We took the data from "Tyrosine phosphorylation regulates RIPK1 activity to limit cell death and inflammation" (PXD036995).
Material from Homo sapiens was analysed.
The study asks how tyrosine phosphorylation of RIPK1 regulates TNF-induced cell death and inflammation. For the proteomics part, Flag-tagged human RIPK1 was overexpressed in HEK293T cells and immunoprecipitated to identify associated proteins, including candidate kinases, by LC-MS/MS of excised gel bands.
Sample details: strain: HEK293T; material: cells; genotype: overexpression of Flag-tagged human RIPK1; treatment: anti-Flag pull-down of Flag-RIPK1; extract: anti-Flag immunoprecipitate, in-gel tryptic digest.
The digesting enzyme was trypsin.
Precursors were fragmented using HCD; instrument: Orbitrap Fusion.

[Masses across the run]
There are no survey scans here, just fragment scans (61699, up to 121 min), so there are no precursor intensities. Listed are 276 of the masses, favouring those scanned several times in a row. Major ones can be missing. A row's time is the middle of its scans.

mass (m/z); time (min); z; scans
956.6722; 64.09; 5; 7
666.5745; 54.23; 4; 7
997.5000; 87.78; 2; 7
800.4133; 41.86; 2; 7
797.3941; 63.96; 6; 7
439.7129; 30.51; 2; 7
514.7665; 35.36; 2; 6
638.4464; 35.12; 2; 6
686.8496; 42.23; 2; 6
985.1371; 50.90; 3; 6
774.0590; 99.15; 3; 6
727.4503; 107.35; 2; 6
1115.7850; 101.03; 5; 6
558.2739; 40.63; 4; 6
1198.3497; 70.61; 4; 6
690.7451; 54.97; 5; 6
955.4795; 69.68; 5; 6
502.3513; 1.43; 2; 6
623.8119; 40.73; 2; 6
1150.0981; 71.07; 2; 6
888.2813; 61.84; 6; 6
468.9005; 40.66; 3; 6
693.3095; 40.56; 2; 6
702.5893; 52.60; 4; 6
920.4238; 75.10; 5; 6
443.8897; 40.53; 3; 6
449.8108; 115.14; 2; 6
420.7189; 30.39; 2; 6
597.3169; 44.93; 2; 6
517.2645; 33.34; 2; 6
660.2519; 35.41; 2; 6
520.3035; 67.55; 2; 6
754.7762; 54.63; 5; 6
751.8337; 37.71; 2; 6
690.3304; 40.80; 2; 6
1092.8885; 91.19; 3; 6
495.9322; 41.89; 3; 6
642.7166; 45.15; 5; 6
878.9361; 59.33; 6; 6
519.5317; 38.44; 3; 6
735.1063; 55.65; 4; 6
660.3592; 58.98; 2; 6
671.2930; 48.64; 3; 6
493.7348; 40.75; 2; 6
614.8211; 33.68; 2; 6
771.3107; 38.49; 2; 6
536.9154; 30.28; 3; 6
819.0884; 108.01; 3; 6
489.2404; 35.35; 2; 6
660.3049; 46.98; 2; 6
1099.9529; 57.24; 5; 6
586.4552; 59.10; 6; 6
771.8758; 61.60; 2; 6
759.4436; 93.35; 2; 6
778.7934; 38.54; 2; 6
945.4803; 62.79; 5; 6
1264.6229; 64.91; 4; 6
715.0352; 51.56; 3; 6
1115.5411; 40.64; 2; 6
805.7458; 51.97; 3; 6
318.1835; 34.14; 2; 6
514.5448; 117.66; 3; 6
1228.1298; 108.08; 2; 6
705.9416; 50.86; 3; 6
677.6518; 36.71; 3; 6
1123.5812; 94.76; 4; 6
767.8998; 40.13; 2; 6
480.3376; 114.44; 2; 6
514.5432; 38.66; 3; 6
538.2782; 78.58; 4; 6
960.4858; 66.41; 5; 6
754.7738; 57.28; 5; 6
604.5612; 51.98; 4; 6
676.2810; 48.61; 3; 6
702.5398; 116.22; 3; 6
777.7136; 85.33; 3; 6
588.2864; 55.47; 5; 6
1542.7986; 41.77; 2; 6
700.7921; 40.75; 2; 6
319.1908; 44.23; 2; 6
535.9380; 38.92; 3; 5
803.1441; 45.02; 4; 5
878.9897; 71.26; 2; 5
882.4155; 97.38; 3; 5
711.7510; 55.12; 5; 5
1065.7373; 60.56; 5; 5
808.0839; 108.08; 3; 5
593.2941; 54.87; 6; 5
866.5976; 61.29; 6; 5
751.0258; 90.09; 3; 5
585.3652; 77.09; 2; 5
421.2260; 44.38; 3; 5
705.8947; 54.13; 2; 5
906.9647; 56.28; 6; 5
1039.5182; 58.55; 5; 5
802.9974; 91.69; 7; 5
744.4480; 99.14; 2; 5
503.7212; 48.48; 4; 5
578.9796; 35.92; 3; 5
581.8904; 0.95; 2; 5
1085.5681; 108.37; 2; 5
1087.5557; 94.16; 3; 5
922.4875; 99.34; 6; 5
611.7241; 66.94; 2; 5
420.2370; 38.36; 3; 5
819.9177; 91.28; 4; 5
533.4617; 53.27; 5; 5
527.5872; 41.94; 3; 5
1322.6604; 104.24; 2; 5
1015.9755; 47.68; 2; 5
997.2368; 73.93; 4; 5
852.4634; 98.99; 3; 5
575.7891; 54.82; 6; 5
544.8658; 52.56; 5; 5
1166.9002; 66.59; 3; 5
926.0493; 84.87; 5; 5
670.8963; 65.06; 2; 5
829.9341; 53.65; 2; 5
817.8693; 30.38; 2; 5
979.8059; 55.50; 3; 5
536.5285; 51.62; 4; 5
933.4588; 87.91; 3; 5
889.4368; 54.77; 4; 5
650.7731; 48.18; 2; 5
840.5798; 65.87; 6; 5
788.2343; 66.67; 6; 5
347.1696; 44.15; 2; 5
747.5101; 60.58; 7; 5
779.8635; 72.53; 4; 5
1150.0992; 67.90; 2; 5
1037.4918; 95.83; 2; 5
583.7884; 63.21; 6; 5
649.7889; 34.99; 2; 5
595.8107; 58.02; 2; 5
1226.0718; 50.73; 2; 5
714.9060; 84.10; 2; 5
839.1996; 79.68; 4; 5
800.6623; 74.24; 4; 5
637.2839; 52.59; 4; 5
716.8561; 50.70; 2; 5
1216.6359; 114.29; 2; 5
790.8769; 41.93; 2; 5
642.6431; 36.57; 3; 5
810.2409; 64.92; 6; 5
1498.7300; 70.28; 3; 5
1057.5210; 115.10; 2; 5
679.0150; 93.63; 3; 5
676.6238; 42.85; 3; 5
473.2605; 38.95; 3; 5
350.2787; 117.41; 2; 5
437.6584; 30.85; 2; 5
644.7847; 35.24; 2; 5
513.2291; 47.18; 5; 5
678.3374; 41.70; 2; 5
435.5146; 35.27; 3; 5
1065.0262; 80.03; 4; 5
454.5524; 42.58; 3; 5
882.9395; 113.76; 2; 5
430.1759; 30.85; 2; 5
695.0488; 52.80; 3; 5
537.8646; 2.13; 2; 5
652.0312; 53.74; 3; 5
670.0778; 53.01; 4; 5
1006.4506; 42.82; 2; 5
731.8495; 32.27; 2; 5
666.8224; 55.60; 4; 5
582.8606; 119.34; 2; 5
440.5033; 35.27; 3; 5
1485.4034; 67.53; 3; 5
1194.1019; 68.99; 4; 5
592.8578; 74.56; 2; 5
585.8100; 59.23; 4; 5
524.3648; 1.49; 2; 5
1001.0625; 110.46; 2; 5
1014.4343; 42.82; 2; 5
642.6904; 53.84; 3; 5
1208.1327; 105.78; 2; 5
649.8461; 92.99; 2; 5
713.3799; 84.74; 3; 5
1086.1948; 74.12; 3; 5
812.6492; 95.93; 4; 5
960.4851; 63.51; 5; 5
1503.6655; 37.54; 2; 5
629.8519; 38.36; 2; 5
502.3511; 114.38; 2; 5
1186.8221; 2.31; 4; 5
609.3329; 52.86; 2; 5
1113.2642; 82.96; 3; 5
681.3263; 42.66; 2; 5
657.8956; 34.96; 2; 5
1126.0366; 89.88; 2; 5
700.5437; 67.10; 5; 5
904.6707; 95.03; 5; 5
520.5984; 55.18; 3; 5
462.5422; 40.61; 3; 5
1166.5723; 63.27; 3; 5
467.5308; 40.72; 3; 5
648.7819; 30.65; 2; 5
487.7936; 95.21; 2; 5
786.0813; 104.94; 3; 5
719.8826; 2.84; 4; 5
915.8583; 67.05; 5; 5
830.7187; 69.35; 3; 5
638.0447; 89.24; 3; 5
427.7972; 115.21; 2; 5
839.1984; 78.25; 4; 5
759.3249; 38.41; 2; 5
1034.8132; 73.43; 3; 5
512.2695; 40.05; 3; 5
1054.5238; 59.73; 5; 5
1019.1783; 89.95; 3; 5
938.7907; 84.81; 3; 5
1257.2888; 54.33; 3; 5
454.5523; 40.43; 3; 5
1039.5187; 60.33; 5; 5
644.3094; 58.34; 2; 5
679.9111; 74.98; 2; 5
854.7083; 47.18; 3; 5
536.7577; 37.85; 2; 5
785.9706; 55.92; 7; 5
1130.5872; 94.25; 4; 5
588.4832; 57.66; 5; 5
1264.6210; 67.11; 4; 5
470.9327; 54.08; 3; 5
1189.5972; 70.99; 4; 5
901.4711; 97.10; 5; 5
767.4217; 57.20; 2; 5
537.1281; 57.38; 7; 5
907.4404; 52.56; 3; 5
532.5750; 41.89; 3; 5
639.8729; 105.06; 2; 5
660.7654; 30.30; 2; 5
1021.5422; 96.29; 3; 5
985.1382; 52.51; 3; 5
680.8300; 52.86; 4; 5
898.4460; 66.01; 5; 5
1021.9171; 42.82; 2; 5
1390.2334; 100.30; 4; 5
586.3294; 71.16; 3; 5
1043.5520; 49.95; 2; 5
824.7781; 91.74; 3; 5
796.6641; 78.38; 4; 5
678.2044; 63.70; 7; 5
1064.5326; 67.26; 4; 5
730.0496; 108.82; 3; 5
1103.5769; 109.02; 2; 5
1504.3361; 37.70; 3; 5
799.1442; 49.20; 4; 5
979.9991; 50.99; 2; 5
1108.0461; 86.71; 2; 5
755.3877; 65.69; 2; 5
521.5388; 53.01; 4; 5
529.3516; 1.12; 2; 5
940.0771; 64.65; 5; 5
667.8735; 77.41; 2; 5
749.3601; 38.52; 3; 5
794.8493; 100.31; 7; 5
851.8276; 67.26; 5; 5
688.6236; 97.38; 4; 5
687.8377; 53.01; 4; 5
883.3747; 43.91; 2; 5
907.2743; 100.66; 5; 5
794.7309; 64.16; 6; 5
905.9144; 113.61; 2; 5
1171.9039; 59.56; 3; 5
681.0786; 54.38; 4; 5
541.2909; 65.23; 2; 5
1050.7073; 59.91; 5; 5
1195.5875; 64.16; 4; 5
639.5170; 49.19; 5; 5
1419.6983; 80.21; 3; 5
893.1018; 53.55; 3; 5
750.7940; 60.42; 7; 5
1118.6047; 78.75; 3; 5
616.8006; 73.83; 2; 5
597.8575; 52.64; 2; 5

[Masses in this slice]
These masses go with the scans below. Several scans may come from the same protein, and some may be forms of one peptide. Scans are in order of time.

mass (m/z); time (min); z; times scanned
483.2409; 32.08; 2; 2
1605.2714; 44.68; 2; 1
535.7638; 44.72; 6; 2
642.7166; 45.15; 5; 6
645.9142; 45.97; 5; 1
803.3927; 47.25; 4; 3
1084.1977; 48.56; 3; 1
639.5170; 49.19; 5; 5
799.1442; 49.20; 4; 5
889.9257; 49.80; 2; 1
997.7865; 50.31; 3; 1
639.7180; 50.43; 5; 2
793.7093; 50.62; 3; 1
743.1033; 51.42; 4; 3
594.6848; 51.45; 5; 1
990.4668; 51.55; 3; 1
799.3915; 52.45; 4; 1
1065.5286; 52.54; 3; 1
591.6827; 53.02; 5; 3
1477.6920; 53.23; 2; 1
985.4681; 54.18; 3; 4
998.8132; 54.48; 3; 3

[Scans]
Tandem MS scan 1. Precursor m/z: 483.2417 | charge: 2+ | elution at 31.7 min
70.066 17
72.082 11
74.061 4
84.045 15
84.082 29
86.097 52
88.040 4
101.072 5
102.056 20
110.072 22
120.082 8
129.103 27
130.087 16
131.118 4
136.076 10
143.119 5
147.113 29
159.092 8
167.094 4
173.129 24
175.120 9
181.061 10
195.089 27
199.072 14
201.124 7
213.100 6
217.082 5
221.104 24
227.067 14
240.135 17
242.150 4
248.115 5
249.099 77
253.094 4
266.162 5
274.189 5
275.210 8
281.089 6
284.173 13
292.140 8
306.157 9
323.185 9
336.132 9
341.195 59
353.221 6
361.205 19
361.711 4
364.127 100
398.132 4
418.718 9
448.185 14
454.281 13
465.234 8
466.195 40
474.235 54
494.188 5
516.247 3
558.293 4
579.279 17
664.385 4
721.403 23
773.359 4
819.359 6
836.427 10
Assignments:
147.11 y1
284.17 y2
341.20 y3
454.28 y4
664.39 y6
721.40 y7
361.21 y7++
836.43 y8
418.72 y8++
819.36 b8
129.10 y1-H2O
130.09 y1-NH3
266.16 y2-H2O
323.19 y3-H2O
227.07 b2-H2O
494.19 b5-H2O
102.06 a1
217.08 a2
474.24 prec-H2O++
84.05 imm E-H2O
84.08 imm K-NH3
86.10 imm L/I
88.04 imm D
110.07 imm H
Peptide call: EDGN[Ammonia-loss]ILGHK (60%)
From: Green fluorescent protein (GFP, P42212, Aequorea victoria), if the peptide is right

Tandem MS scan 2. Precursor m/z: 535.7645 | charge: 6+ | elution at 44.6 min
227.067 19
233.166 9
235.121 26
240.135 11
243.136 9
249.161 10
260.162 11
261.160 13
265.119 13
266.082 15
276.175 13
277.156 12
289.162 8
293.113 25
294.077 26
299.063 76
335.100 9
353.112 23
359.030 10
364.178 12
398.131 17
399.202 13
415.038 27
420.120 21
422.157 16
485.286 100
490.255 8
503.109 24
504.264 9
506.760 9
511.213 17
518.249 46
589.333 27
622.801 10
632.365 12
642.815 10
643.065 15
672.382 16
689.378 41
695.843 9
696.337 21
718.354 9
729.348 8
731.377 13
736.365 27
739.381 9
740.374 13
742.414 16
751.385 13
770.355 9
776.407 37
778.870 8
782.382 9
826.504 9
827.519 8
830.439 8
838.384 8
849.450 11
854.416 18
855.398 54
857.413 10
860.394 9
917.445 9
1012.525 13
Assignments:
589.33 y5
736.37 y6
849.45 y7
506.76 y8++
782.38 y13++
718.35 y6-H2O
855.40 y14-NH3++
227.07 b2-H2O
398.13 b4-H2O
511.21 b5-H2O
Peptide call: EDGNILGHKLEYNYNSHNVYIM[Oxidation]ADKQK (60%)
From: Green fluorescent protein (GFP, P42212, Aequorea victoria), if the peptide is right

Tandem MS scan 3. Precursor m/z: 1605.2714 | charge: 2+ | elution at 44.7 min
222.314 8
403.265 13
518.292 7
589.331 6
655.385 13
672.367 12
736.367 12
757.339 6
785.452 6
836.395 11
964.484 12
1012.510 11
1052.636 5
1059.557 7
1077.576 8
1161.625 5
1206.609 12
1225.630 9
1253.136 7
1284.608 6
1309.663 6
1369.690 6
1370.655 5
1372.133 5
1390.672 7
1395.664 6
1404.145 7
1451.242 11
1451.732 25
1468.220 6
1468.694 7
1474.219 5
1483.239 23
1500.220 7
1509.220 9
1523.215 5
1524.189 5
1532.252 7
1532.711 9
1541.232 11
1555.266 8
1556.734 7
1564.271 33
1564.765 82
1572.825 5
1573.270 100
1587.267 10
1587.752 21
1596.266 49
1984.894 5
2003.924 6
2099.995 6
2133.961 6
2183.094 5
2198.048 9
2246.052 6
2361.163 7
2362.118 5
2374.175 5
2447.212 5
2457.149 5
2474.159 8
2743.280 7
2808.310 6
Assignments:
403.27 y3
518.29 y4
589.33 y5
736.37 y6
1012.51 y8
1225.63 y10
2003.92 y16
2246.05 y18
2374.18 y19
1284.61 y21++
1483.24 y25++
836.40 b8
964.48 b9
1077.58 b10
1206.61 b11
1369.69 b12
1984.89 b17
2198.05 b19
2474.16 b21
1404.15 b24++
672.37 y6-CH4SO
785.45 y7-CH4SO
1161.63 y10-CH4SO
2447.21 y20-CH4SO
1451.24 y25-CH4SO++
1474.22 y25-H2O++
1532.25 y26-NH3++
1059.56 b10-H2O
2457.15 b21-NH3
2743.28 b24-CH4SO
1523.22 b26-H2O++
1573.27 prec-CH4SO++
1596.27 prec-H2O++
1451.73 y25-CH4SO++ M+1
Peptide call: EDGNILGHKLEYNYNSHNVYIM[Oxidation]ADKQK (99%)
From: Green fluorescent protein (GFP, P42212, Aequorea victoria)

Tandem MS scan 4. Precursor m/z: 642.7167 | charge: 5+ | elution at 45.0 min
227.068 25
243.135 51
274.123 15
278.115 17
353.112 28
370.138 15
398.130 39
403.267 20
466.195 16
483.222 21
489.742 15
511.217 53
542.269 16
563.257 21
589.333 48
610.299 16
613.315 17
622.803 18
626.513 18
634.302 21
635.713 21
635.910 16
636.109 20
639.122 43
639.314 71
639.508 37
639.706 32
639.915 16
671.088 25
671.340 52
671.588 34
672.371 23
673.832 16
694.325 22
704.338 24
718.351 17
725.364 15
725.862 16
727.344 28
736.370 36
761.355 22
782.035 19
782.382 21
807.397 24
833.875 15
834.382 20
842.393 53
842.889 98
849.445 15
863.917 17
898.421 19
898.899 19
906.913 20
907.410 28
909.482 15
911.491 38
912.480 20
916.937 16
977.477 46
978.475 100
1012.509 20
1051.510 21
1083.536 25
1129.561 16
The same neutral mass as scan 3, at another charge and at about the same time. The peaks in common include that scan's y3, y5, y6 and y8.
Assignments:
403.27 y3
589.33 y5
736.37 y6
849.45 y7
1012.51 y8
613.32 y10++
725.36 y12++
782.38 y13++
863.92 y14++
672.37 y6-CH4SO
718.35 y6-H2O
227.07 b2-H2O
398.13 b4-H2O
511.22 b5-H2O
639.12 prec-H2O^5
639.31 prec-NH3^5
725.86 y12++ M+1
Peptide call: EDGNILGHKLEYNYNSHNVYIM[Oxidation]ADKQK (90%)
From: Green fluorescent protein (GFP, P42212, Aequorea victoria)

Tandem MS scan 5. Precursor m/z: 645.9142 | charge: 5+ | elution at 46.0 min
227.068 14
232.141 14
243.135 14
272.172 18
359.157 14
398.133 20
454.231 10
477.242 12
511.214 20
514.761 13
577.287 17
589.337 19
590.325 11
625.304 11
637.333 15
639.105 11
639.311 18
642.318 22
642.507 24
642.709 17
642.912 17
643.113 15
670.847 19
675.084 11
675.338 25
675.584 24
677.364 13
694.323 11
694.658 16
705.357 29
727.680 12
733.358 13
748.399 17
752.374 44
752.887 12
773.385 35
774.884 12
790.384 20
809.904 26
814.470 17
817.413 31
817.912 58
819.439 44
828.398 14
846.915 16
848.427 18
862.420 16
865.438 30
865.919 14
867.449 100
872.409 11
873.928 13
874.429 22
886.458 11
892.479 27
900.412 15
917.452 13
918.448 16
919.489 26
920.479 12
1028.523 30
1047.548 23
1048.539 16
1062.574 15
Assignments:
589.34 y5
752.37 y6
865.44 y7
1028.52 y8
514.76 y8++
733.36 y12++
790.38 y13++
642.32 b6
848.43 y7-NH3
227.07 b2-H2O
398.13 b4-H2O
511.21 b5-H2O
872.41 b15-NH3++
642.51 prec-NH3^5
642.71 prec-NH3^5 M+1
642.91 prec-NH3^5 M+2
643.11 prec-NH3^5 M+3
Peptide call: EDGNILGHKLEYNYNSHNVYIM[Dioxidation]ADKQK (40%)
From: Green fluorescent protein (GFP, P42212, Aequorea victoria), if the peptide is right

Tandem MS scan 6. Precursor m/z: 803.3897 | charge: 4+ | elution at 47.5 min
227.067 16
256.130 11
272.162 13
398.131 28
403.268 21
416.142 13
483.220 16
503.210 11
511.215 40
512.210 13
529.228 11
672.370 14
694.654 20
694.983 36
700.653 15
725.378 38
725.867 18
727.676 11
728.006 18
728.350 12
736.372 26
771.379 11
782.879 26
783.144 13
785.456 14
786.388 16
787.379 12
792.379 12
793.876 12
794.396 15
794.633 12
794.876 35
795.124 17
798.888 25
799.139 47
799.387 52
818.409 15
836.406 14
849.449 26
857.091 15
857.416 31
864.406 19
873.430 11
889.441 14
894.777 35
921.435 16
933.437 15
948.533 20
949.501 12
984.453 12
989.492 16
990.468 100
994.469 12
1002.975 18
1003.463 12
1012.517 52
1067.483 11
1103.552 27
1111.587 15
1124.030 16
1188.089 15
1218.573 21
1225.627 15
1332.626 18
Against scan 4, this peptide measures about 0.98 Da heavier. Shared peaks include that scan's y3, y6, y7 and y8. Moved by the same mass, divided by the ion's charge: scan 4's y13++ to 782.88, y14++ to 864.41.
Assignments:
403.27 y3
736.37 y6
849.45 y7
1012.52 y8
1111.59 y9
1225.63 y10
782.88 y13++
864.41 y14++
921.44 y15++
1002.98 y16++
1067.48 y17++
1124.03 y18++
1188.09 y19++
792.38 y19+++
857.09 y21+++
894.78 y22+++
989.49 y25+++
416.14 b4
529.23 b5
836.41 b8
700.65 b18+++
672.37 y6-CH4SO
785.46 y7-CH4SO
227.07 b2-H2O
398.13 b4-H2O
511.22 b5-H2O
984.45 b17-H2O++
798.89 prec-H2O++++
799.14 prec-NH3++++
799.39 prec-NH3++++ M+1
Peptide call: EDGNILGHKLEYNYN[Deamidated]SHNVYIM[Oxidation]ADKQK (85%); or EDGNILGHKLEYNYNSHN[Deamidated]VYIM[Oxidation]ADKQK (10%)
Same sequence; the site is what is uncertain.
From: Green fluorescent protein (GFP, P42212, Aequorea victoria)

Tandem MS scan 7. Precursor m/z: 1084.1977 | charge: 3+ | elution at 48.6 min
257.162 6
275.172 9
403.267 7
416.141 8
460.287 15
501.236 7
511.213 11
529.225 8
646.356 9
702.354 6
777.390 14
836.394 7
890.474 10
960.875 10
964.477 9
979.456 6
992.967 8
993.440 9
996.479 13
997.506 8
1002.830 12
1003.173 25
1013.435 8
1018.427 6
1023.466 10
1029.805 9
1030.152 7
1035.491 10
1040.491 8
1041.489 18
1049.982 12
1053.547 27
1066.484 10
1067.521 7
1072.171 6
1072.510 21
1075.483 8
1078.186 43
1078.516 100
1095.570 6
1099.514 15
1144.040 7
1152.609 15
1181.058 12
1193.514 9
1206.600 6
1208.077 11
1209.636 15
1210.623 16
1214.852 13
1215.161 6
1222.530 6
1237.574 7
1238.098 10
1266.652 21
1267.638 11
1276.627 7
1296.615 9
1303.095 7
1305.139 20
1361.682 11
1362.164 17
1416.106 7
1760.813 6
Compared with scan 4, this peptide measures about 41.02 Da heavier. Shifted by that mass: that scan's y6 to 777.39, y7 to 890.47, y8 to 1053.55.
Assignments:
275.17 y2
460.29 y3
646.36 y5
777.39 y6
890.47 y7
1053.55 y8
1152.61 y9
1266.65 y10
702.35 y11++
1144.04 y18++
1208.08 y19++
1276.63 y20++
1305.14 y21++
1361.68 y22++
1002.83 y25+++
416.14 b4
529.23 b5
836.39 b8
964.48 b9
1206.60 b11
1760.81 b15
992.97 b17++
1049.98 b18++
1099.51 b19++
1181.06 b20++
1237.57 b21++
1303.10 b22++
257.16 y2-H2O
1267.64 y20-H2O++
1296.62 y21-NH3++
511.21 b5-H2O
1041.49 b18-NH3++
1078.19 prec-H2O+++
1078.52 prec-NH3+++
1003.17 y25+++ M+1
Peptide call: EDGNILGHKLEYNYNSHNVYIMADK[Carbamidomethyl]QK (70%)
From: Green fluorescent protein (GFP, P42212, Aequorea victoria), if the peptide is right

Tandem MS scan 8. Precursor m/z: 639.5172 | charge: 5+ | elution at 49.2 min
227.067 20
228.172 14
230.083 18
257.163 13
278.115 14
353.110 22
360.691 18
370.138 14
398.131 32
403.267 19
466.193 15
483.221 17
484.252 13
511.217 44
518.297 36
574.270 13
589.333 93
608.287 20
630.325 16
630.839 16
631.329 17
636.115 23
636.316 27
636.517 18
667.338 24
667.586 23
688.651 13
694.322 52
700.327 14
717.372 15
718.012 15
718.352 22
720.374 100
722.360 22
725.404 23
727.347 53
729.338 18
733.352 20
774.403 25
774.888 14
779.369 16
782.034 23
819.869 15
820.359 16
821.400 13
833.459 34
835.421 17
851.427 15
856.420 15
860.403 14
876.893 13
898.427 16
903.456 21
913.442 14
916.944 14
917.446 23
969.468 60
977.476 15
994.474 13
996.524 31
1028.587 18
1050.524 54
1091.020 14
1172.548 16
Compared with scan 3, this peptide measures about 15.98 Da lighter. The peaks in common include scan 3's y3, y4 and y5. Shifted by that mass: scan 3's y6 to 720.37, y8 to 996.52.
Assignments:
403.27 y3
518.30 y4
589.33 y5
720.37 y6
360.69 y6++
833.46 y7
996.52 y8
717.37 y12++
994.47 y16++
851.43 y21+++
700.33 b18+++
733.35 b19+++
257.16 y2-H2O
227.07 b2-H2O
398.13 b4-H2O
511.22 b5-H2O
1172.55 b20-NH3++
636.12 prec-NH3^5
636.32 prec-NH3^5 M+1
636.52 prec-NH3^5 M+2
Peptide call: EDGNILGHKLEYNYNSHNVYIMADKQK (90%)
From: Green fluorescent protein (GFP, P42212, Aequorea victoria)

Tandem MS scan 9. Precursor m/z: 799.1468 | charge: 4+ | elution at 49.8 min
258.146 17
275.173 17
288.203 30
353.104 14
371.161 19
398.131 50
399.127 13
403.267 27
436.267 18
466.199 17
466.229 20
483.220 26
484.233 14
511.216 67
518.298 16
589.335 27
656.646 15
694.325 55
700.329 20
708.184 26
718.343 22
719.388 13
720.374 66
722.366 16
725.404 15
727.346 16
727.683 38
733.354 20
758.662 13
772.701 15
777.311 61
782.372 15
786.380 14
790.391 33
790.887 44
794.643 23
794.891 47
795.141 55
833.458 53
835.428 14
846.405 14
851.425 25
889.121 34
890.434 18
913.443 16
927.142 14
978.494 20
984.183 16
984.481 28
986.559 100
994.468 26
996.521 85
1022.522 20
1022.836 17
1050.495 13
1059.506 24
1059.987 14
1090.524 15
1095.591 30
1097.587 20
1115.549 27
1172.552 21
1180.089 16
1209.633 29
The same neutral mass as scan 8, in a different charge state. The peaks in common include that scan's y3, y4, y5, y6, y7, y8, y16++ and y21+++.
Assignments:
275.17 y2
403.27 y3
518.30 y4
589.34 y5
720.37 y6
833.46 y7
996.52 y8
1095.59 y9
1209.63 y10
994.47 y16++
1115.55 y18++
851.43 y21+++
889.12 y22+++
700.33 b18+++
733.35 b19+++
258.15 y2-NH3
1050.50 y17-NH3++
398.13 b4-H2O
511.22 b5-H2O
1090.52 b19-H2O++
1172.55 b20-NH3++
794.64 prec-H2O++++
794.89 prec-NH3++++
436.27 internal-LGHK
795.14 prec-NH3++++ M+1
Peptide call: EDGNILGHKLEYNYNSHNVYIMADKQK (99%)
From: Green fluorescent protein (GFP, P42212, Aequorea victoria)

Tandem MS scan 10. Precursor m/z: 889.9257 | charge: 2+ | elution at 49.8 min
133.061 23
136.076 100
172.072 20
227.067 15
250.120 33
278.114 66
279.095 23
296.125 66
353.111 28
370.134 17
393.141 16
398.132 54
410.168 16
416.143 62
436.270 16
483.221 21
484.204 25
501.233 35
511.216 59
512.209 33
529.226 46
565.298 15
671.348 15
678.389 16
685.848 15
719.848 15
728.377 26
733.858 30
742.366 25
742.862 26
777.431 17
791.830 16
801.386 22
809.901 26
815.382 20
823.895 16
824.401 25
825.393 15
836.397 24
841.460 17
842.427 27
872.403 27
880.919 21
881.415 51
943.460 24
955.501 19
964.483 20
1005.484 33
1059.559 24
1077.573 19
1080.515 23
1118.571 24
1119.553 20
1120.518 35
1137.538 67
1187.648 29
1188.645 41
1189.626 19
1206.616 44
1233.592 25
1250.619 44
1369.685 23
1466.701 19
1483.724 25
Compared with scan 3, the neutral mass is about 1430.69 Da lighter. Shared peaks include that scan's b8, b9, b10, b11 and b12.
Assignments:
133.06 y1
296.13 y2
410.17 y3
943.46 y7
1080.52 y8
1137.54 y9
1250.62 y10
416.14 b4
529.23 b5
836.40 b8
964.48 b9
1077.57 b10
1206.62 b11
1369.69 b12
1483.72 b13
742.37 b13++
823.90 b14++
278.11 y2-H2O
279.10 y2-NH3
393.14 y3-NH3
1120.52 y9-NH3
1233.59 y10-NH3
227.07 b2-H2O
398.13 b4-H2O
511.22 b5-H2O
1059.56 b10-H2O
1466.70 b13-NH3
733.86 b13-NH3++
815.38 b14-NH3++
501.23 a5
880.92 prec-H2O++
881.42 prec-NH3++
172.07 internal-GN
436.27 internal-LGHK
136.08 imm Y
742.86 b13++ M+1
824.40 b14++ M+1
Peptide call: EDGNILGHKLEYNYN (99%)
From: Green fluorescent protein (GFP, P42212, Aequorea victoria)

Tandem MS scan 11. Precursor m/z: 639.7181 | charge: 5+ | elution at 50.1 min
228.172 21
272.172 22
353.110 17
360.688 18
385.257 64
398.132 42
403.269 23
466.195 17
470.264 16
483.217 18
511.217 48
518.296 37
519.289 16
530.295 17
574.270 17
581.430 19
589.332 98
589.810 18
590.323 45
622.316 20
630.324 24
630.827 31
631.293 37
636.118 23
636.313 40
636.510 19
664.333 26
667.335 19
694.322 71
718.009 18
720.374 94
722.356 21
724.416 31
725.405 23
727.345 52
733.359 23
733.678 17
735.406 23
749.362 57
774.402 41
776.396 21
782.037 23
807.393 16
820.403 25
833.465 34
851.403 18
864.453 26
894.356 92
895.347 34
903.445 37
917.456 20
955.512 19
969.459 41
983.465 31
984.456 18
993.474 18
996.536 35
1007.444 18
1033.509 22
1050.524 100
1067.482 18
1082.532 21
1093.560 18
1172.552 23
Assignments:
403.27 y3
518.30 y4
589.33 y5
720.37 y6
360.69 y6++
833.47 y7
996.54 y8
774.40 y13++
851.40 y21+++
733.36 b19+++
385.26 y3-H2O
398.13 b4-H2O
511.22 b5-H2O
530.30 b10-H2O++
984.46 b17-NH3++
1172.55 b20-NH3++
636.12 prec-NH3^5
Peptide call: EDGNILGHKLEYNYNSHNVYIMADKQK at M+1 (85%)
From: Green fluorescent protein (GFP, P42212, Aequorea victoria)

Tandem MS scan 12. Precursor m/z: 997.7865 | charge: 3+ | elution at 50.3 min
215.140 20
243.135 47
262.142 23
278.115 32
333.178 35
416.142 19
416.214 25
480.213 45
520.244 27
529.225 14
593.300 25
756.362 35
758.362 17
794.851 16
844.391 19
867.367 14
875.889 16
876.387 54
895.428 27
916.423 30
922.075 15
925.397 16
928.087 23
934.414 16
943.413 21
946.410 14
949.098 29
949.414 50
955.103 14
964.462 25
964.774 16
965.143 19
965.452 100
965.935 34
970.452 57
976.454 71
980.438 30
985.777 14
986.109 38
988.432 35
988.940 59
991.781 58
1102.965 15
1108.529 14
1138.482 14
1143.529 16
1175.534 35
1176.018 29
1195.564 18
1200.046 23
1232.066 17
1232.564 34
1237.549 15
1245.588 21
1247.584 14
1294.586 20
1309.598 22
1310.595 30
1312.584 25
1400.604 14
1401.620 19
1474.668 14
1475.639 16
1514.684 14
Assignments:
262.14 y2
333.18 y3
480.21 y4
593.30 y5
756.36 y6
1175.53 y19++
1232.07 y20++
916.42 y23+++
416.14 b4
529.23 b5
943.41 b16++
1200.05 b20++
416.21 y4-CH4SO
1138.48 y18-NH3++
1143.53 y19-CH4SO++
934.41 b16-H2O++
1247.58 b21-H2O++
976.45 prec-CH4SO+++
991.78 prec-H2O+++
1232.56 y20++ M+1
Peptide call: EDGNILGHKLEYNYNSHNVYIM[Oxidation]ADK with a calcium ion in place of two protons (+37.947 Da) (unlocalised) (40%)
From: Green fluorescent protein (GFP, P42212, Aequorea victoria), if the peptide is right

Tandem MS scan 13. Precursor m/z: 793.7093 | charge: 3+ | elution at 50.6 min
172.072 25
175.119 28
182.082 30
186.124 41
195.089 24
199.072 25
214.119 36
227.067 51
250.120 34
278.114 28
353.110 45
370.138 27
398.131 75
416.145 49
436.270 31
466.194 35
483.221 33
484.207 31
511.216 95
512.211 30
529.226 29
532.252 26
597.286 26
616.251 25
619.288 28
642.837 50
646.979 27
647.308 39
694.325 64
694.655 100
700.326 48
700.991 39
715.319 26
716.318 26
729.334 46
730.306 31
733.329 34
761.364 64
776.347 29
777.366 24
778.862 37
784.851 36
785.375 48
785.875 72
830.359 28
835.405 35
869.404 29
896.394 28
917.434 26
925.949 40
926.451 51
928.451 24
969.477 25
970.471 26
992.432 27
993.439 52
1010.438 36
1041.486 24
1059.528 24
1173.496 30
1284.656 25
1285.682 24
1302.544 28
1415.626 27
Relative to scan 10, the neutral mass is about 600.27 Da heavier. The peaks in common include that scan's b4 and b5. Moved by the same mass: that scan's y1 to 733.33 (y6 here), y2 to 896.39 (y7 here), y3 to 1010.44 (y8 here).
Assignments:
182.08 y1
532.25 y4
619.29 y5
733.33 y6
896.39 y7
1010.44 y8
1173.50 y9
1302.54 y10
1415.63 y11
869.40 y14++
925.95 y15++
416.15 b4
529.23 b5
715.32 y6-H2O
992.43 y8-H2O
917.43 y15-NH3++
227.07 b2-H2O
398.13 b4-H2O
511.22 b5-H2O
436.27 internal-LGHK
926.45 y15++ M+1
Peptide call: EDGNILGHKLEYNYNSHNVY (99%)
From: Green fluorescent protein (GFP, P42212, Aequorea victoria)

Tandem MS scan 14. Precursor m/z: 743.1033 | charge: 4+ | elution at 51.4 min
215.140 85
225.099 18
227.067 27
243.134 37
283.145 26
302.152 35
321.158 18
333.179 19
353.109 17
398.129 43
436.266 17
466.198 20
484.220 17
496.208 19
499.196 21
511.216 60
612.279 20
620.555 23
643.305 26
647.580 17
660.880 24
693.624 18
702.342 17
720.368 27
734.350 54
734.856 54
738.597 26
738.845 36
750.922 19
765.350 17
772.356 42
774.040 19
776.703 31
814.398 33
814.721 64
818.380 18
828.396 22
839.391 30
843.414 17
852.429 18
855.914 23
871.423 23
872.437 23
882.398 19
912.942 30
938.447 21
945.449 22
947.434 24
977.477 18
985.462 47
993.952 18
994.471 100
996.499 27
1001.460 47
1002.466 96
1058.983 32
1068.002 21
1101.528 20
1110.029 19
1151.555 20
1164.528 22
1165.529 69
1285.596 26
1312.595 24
Assignments:
333.18 y3
496.21 y4
772.36 y6
871.42 y7
985.46 y8
882.40 y14++
1164.53 y19++
776.70 y19+++
814.40 y20+++
947.43 y24+++
1058.98 y17-NH3++
227.07 b2-H2O
398.13 b4-H2O
511.22 b5-H2O
818.38 b8-H2O
738.60 prec-H2O++++
738.85 prec-NH3++++
436.27 internal-LGHK
Peptide call: EDGNILGHKLEYNYNSHNVYIM[Dioxidation]ADK (40%)
From: Green fluorescent protein (GFP, P42212, Aequorea victoria), if the peptide is right

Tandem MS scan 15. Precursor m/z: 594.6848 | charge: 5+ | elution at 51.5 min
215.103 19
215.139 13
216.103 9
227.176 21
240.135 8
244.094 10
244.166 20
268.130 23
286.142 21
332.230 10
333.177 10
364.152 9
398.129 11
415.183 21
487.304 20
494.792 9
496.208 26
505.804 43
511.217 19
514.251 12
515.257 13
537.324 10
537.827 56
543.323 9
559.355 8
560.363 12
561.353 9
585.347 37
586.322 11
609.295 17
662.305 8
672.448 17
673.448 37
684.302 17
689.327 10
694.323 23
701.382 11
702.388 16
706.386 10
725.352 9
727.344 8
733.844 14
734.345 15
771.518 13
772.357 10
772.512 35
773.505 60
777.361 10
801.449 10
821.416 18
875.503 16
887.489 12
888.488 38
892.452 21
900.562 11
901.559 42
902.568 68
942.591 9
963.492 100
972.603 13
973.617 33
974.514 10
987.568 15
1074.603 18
Assignments:
333.18 y3
496.21 y4
609.30 y5
772.36 y6
662.31 y11++
398.13 b4-H2O
511.22 b5-H2O
733.84 b13-NH3++
734.35 b13-NH3++ M+1
Peptide call: EDGNILGHKLEYNYNSHNVYIM[Dioxidation]ADK (40%)
From: Green fluorescent protein (GFP, P42212, Aequorea victoria), if the peptide is right

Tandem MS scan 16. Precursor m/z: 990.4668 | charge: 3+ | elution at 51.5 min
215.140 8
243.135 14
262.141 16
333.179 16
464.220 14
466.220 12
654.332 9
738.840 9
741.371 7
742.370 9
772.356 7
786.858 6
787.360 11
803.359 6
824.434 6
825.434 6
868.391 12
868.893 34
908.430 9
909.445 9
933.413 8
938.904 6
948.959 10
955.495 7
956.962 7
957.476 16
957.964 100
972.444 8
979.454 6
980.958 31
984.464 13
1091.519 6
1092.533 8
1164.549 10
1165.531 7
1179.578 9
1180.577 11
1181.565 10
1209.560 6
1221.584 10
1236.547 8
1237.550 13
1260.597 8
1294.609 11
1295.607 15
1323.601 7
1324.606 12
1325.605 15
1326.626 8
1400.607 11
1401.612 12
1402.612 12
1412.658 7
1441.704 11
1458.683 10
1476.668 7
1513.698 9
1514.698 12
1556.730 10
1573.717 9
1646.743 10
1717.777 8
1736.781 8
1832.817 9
Assignments: -
Peptide call: unknown

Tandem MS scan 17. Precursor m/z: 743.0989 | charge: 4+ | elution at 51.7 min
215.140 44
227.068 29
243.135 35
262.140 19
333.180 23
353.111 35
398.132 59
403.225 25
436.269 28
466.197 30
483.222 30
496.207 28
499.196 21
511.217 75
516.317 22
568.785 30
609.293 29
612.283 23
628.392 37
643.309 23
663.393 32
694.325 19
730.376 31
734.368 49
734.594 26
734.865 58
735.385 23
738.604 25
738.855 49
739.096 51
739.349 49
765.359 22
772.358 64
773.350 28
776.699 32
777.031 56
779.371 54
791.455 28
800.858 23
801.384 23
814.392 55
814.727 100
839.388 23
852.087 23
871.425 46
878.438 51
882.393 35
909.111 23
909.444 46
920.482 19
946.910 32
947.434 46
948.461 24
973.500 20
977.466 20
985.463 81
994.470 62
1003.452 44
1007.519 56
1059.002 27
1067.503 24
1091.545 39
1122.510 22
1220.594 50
Against scan 8, the neutral mass is about 224.18 Da lighter. Shifted by that mass, divided by the ion's charge: scan 8's y8 to 772.36 (y6 here), y16++ to 882.39 (y14++ here), y21+++ to 776.70 (y19+++ here).
Assignments:
262.14 y2
333.18 y3
496.21 y4
609.29 y5
772.36 y6
871.43 y7
985.46 y8
800.86 y13++
882.39 y14++
946.91 y15++
1003.45 y16++
1067.50 y17++
776.70 y19+++
814.39 y20+++
852.09 y21+++
909.11 y23+++
1059.00 y17-NH3++
227.07 b2-H2O
398.13 b4-H2O
511.22 b5-H2O
738.60 prec-H2O++++
738.86 prec-NH3++++
436.27 internal-LGHK
777.03 y19+++ M+1
814.73 y20+++ M+1
909.44 y23+++ M+1
Peptide call: EDGNILGHKLEYNYNSHNVYIM[Dioxidation]ADK (90%)
From: Green fluorescent protein (GFP, P42212, Aequorea victoria)

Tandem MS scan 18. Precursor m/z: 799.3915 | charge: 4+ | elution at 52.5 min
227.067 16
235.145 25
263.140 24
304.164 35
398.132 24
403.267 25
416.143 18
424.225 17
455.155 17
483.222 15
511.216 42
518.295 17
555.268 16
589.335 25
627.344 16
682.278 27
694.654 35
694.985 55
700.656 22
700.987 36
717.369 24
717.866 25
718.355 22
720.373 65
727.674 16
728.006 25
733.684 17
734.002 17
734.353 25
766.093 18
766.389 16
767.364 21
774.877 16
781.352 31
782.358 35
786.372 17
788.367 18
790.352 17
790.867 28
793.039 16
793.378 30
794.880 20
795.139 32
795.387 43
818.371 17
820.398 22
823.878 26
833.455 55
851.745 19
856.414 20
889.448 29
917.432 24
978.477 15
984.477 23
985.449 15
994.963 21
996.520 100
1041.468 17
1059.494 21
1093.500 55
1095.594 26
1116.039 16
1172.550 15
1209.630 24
Compared with scan 9, the neutral mass is about 0.98 Da heavier. Shared peaks include that scan's y3, y4, y5, y6, y7, y8, y9 and y10. Moved by the same mass, divided by the ion's charge: that scan's b18+++ to 700.66, b19+++ to 733.68, y16++ to 994.96, y18++ to 1116.04, y21+++ to 851.75.
Assignments:
403.27 y3
518.30 y4
589.34 y5
720.37 y6
833.46 y7
996.52 y8
1095.59 y9
1209.63 y10
717.37 y12++
774.88 y13++
856.41 y14++
994.96 y16++
1059.49 y17++
1116.04 y18++
851.75 y21+++
889.45 y22+++
416.14 b4
700.66 b18+++
733.68 b19+++
227.07 b2-H2O
398.13 b4-H2O
511.22 b5-H2O
818.37 b8-H2O
1041.47 b18-H2O++
1172.55 b20-H2O++
794.88 prec-H2O++++
795.14 prec-NH3++++
235.15 internal-VY-CO
263.14 internal-VY
700.99 b18+++ M+1
717.87 y12++ M+1
795.39 prec-NH3++++ M+1
Peptide call: EDGNILGHKLEYNYN[Deamidated]SHNVYIMADKQK (90%)
From: Green fluorescent protein (GFP, P42212, Aequorea victoria)

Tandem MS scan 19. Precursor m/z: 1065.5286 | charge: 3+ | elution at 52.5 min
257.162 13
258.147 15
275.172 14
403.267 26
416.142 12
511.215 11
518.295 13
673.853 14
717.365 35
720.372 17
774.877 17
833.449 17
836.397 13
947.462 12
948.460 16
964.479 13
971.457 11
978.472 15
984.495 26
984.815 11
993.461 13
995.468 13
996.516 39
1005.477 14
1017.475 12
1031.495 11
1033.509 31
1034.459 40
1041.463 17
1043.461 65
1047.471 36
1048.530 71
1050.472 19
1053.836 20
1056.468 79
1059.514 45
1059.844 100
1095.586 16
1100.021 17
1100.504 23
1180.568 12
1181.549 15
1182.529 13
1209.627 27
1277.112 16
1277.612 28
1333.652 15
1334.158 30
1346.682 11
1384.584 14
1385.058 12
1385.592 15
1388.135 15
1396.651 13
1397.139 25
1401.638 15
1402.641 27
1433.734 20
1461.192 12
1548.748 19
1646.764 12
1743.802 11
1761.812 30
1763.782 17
The same neutral mass as scan 18, at another charge and at about the same time. Recurring here: scan 18's y4, y6, y7, y8, y9, y10, y12++ and y13++.
Assignments:
275.17 y2
403.27 y3
518.30 y4
720.37 y6
833.45 y7
996.52 y8
1095.59 y9
1209.63 y10
1346.68 y11
673.85 y11++
1433.73 y12
717.37 y12++
1548.75 y13
774.88 y13++
1277.11 y21++
1333.65 y22++
416.14 b4
836.40 b8
964.48 b9
1646.76 b14
1761.81 b15
993.46 b17++
1050.47 b18++
1100.02 b19++
1181.55 b20++
1396.65 b24++
257.16 y2-H2O
258.15 y2-NH3
511.22 b5-H2O
947.46 b9-NH3
1743.80 b15-H2O
1041.46 b18-H2O++
1388.14 b24-NH3++
1059.51 prec-H2O+++
1059.84 prec-NH3+++
1277.61 y21++ M+1
1334.16 y22++ M+1
Peptide call: EDGNILGHKLEYNYN[Deamidated]SHNVYIMADKQK (90%)
From: Green fluorescent protein (GFP, P42212, Aequorea victoria)

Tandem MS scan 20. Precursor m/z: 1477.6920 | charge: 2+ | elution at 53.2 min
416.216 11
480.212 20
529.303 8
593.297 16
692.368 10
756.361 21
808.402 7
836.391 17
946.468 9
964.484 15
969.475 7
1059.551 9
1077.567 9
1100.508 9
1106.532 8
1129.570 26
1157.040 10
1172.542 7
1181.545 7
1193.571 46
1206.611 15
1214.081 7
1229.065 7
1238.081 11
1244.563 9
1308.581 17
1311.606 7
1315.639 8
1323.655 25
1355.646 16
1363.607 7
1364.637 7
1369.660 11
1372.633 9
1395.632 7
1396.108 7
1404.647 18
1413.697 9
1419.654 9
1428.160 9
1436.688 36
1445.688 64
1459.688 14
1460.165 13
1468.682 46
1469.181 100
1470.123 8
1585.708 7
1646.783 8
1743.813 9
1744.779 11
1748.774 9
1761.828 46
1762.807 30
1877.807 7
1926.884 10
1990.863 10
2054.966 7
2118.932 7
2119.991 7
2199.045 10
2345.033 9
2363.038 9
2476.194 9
Compared with scan 6, this peptide measures about 256.16 Da lighter. Shared peaks include that scan's b8. Shifted by that mass: that scan's y6 to 480.21 (y4 here), y7 to 593.30 (y5 here), y8 to 756.36 (y6 here), y10 to 969.48 (y8 here).
Assignments:
480.21 y4
593.30 y5
756.36 y6
969.48 y8
1106.53 y9
1193.57 y10
1308.58 y11
1585.71 y13
1748.77 y14
1877.81 y15
1990.86 y16
1157.04 y19++
1355.65 y23++
836.39 b8
964.48 b9
1077.57 b10
1206.61 b11
1369.66 b12
1646.78 b14
1761.83 b15
2199.05 b19
1181.55 b20++
1238.08 b21++
1311.61 b22++
1404.65 b24++
416.22 y4-CH4SO
1129.57 y10-CH4SO
1926.88 y16-CH4SO
1323.66 y23-CH4SO++
946.47 b9-H2O
1059.55 b10-H2O
1743.81 b15-H2O
1744.78 b15-NH3
2345.03 b20-NH3
1172.54 b20-H2O++
1229.07 b21-H2O++
1395.63 b24-H2O++
1396.11 b24-NH3++
808.40 a8
1445.69 prec-CH4SO++
1468.68 prec-H2O++
1469.18 prec-NH3++
Peptide call: EDGNILGHKLEYNYN[Deamidated]SHNVYIM[Oxidation]ADK (99%)
From: Green fluorescent protein (GFP, P42212, Aequorea victoria)

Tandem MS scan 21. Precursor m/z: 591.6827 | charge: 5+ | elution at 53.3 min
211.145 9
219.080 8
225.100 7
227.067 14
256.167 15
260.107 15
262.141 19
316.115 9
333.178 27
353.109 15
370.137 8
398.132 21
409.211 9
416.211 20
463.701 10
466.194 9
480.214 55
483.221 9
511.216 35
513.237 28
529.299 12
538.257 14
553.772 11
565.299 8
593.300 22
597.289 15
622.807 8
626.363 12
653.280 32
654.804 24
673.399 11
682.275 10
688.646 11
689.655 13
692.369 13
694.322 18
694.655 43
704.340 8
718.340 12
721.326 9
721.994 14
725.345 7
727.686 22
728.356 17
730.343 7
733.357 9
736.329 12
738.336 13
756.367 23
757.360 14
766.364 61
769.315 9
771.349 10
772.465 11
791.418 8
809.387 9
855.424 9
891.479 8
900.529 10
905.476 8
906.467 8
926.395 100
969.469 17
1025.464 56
Same neutral mass as scan 20, at another charge and at about the same time. The peaks in common include that scan's y4, y5, y6 and y8.
Assignments:
262.14 y2
333.18 y3
480.21 y4
593.30 y5
756.37 y6
855.42 y7
969.47 y8
553.77 y9++
597.29 y10++
654.80 y11++
736.33 y12++
809.39 y20+++
529.30 y5-CH4SO
692.37 y6-CH4SO
905.48 y8-CH4SO
227.07 b2-H2O
398.13 b4-H2O
511.22 b5-H2O
733.36 b13-H2O++
Peptide call: EDGNILGHKLEYNYN[Deamidated]SHNVYIM[Oxidation]ADK (95%)
From: Green fluorescent protein (GFP, P42212, Aequorea victoria)

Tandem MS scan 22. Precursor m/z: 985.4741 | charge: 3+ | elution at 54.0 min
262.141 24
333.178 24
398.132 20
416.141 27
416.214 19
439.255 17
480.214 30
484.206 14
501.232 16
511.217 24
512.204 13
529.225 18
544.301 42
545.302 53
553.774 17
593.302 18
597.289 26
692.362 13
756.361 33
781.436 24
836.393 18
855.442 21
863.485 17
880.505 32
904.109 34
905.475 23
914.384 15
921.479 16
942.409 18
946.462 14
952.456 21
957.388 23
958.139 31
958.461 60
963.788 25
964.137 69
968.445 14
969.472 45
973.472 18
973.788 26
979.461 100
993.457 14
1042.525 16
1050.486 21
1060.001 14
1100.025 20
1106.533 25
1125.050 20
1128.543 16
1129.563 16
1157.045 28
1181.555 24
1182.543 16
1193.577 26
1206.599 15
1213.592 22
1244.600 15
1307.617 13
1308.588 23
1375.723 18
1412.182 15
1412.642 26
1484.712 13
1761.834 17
The same neutral mass as scan 21, at another charge. A modification may sit on another residue here, which would move the fragments between the two sites. Shared peaks include scan 21's y3, y4, y5, y6, y7, y8, y9++ and y10++.
Assignments:
262.14 y2
333.18 y3
480.21 y4
593.30 y5
756.36 y6
855.44 y7
969.47 y8
1106.53 y9
553.77 y9++
1193.58 y10
597.29 y10++
1307.62 y11
1060.00 y17++
1128.54 y18++
1157.05 y19++
1213.59 y20++
904.11 y23+++
416.14 b4
529.23 b5
836.39 b8
1206.60 b11
1484.71 b13
1761.83 b15
993.46 b17++
1050.49 b18++
1100.03 b19++
1181.56 b20++
416.21 y4-CH4SO
692.36 y6-CH4SO
905.48 y8-CH4SO
952.46 y8-NH3
1125.05 y19-CH4SO++
398.13 b4-H2O
511.22 b5-H2O
512.20 b5-NH3
946.46 b9-H2O
501.23 a5
964.14 prec-CH4SO+++
979.46 prec-H2O+++
Peptide call: EDGNILGHKLEYN[Deamidated]YNSHNVYIM[Oxidation]ADK (75%); or EDGNILGHKLEYNYN[Deamidated]SHNVYIM[Oxidation]ADK (10%)
Same sequence; the site is what is uncertain.
From: Green fluorescent protein (GFP, P42212, Aequorea victoria), if the peptide is right

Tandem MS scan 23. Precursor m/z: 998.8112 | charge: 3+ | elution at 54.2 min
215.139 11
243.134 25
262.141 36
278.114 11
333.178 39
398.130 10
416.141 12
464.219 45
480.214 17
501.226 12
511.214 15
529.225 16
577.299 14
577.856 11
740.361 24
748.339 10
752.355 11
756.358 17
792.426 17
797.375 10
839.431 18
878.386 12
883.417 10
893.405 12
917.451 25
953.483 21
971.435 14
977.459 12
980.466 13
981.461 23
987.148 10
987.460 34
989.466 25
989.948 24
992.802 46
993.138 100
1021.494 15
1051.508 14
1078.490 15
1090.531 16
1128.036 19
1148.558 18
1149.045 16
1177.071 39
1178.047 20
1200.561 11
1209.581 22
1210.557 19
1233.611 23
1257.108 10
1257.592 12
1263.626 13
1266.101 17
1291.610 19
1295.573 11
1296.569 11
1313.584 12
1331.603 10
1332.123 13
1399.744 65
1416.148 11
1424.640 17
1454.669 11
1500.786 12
Compared with scan 17, this peptide measures about 25.05 Da heavier. Recurring here: that scan's y2 and y3. Moved by the same mass, divided by the ion's charge: scan 17's y23+++ to 917.45.
Assignments:
262.14 y2
333.18 y3
464.22 y4
577.30 y5
740.36 y6
839.43 y7
953.48 y8
1090.53 y9
1291.61 y11
1454.67 y12
987.46 y16++
1051.51 y17++
1148.56 y18++
1177.07 y19++
1233.61 y20++
917.45 y23+++
416.14 b4
529.23 b5
893.41 b8
1021.49 b9
1263.63 b11
1078.49 b18++
1128.04 b19++
1209.58 b20++
1266.10 b21++
1331.60 b22++
1424.64 b24++
398.13 b4-H2O
511.21 b5-H2O
1200.56 b20-H2O++
1257.11 b21-H2O++
1257.59 b21-NH3++
1416.15 b24-NH3++
992.80 prec-H2O+++
993.14 prec-NH3+++
215.14 internal-LE-CO
243.13 internal-LE
278.11 internal-YN
Peptide call: EDGNILGH[Carbamidomethyl]KLEYNYNSHNVYIMADK (65%); or EDGNILGHK[Carbamidomethyl]LEYNYNSHNVYIMADK (5%)
Same sequence; the site is what is uncertain.
From: Green fluorescent protein (GFP, P42212, Aequorea victoria), if the peptide is right

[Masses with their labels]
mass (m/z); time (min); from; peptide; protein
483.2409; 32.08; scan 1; EDGN[Ammonia-loss]ILGHK (uncertain); GFP, if the peptide is right
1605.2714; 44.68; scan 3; EDGNILGHKLEYNYNSHNVYIM[Oxidation]ADKQK; GFP
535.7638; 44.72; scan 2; EDGNILGHKLEYNYNSHNVYIM[Oxidation]ADKQK (uncertain); GFP, if the peptide is right
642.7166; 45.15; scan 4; EDGNILGHKLEYNYNSHNVYIM[Oxidation]ADKQK; GFP
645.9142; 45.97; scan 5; EDGNILGHKLEYNYNSHNVYIM[Dioxidation]ADKQK (only a guess); GFP, if the peptide is right
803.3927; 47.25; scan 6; EDGNILGHKLEYNYN[Deamidated]SHNVYIM[Oxidation]ADKQK (site uncertain); GFP
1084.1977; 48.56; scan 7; EDGNILGHKLEYNYNSHNVYIMADK[Carbamidomethyl]QK (uncertain); GFP, if the peptide is right
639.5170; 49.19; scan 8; EDGNILGHKLEYNYNSHNVYIMADKQK; GFP
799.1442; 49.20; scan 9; EDGNILGHKLEYNYNSHNVYIMADKQK; GFP
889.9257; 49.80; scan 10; EDGNILGHKLEYNYN; GFP
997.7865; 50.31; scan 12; EDGNILGHKLEYNYNSHNVYIM[Oxidation]ADK with a calcium ion in place of two protons (+37.947 Da) (unlocalised) (only a guess); GFP, if the peptide is right
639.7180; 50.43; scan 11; EDGNILGHKLEYNYNSHNVYIMADKQK at M+1; GFP
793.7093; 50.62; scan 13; EDGNILGHKLEYNYNSHNVY; GFP
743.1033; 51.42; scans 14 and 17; EDGNILGHKLEYNYNSHNVYIM[Dioxidation]ADK; GFP
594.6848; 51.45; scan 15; EDGNILGHKLEYNYNSHNVYIM[Dioxidation]ADK (only a guess); GFP, if the peptide is right
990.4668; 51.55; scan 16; unknown; -
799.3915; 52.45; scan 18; EDGNILGHKLEYNYN[Deamidated]SHNVYIMADKQK; GFP
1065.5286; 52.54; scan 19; EDGNILGHKLEYNYN[Deamidated]SHNVYIMADKQK; GFP
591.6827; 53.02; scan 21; EDGNILGHKLEYNYN[Deamidated]SHNVYIM[Oxidation]ADK; GFP
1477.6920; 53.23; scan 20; EDGNILGHKLEYNYN[Deamidated]SHNVYIM[Oxidation]ADK; GFP
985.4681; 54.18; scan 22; EDGNILGHKLEYN[Deamidated]YNSHNVYIM[Oxidation]ADK (uncertain); GFP, if the peptide is right
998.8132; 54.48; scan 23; EDGNILGH[Carbamidomethyl]KLEYNYNSHNVYIMADK (uncertain); GFP, if the peptide is right

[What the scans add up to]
- Scans 3, 4, 6, 8, 9, 10, 11, 13, 17, 18, 19, 20 and 21: 4 peptides of Green fluorescent protein (GFP, P42212, Aequorea victoria). These scans cover residues 132-158 of its 238 residues. Scans 1, 2, 5, 7, 12, 14, 15, 22 and 23 may belong here too.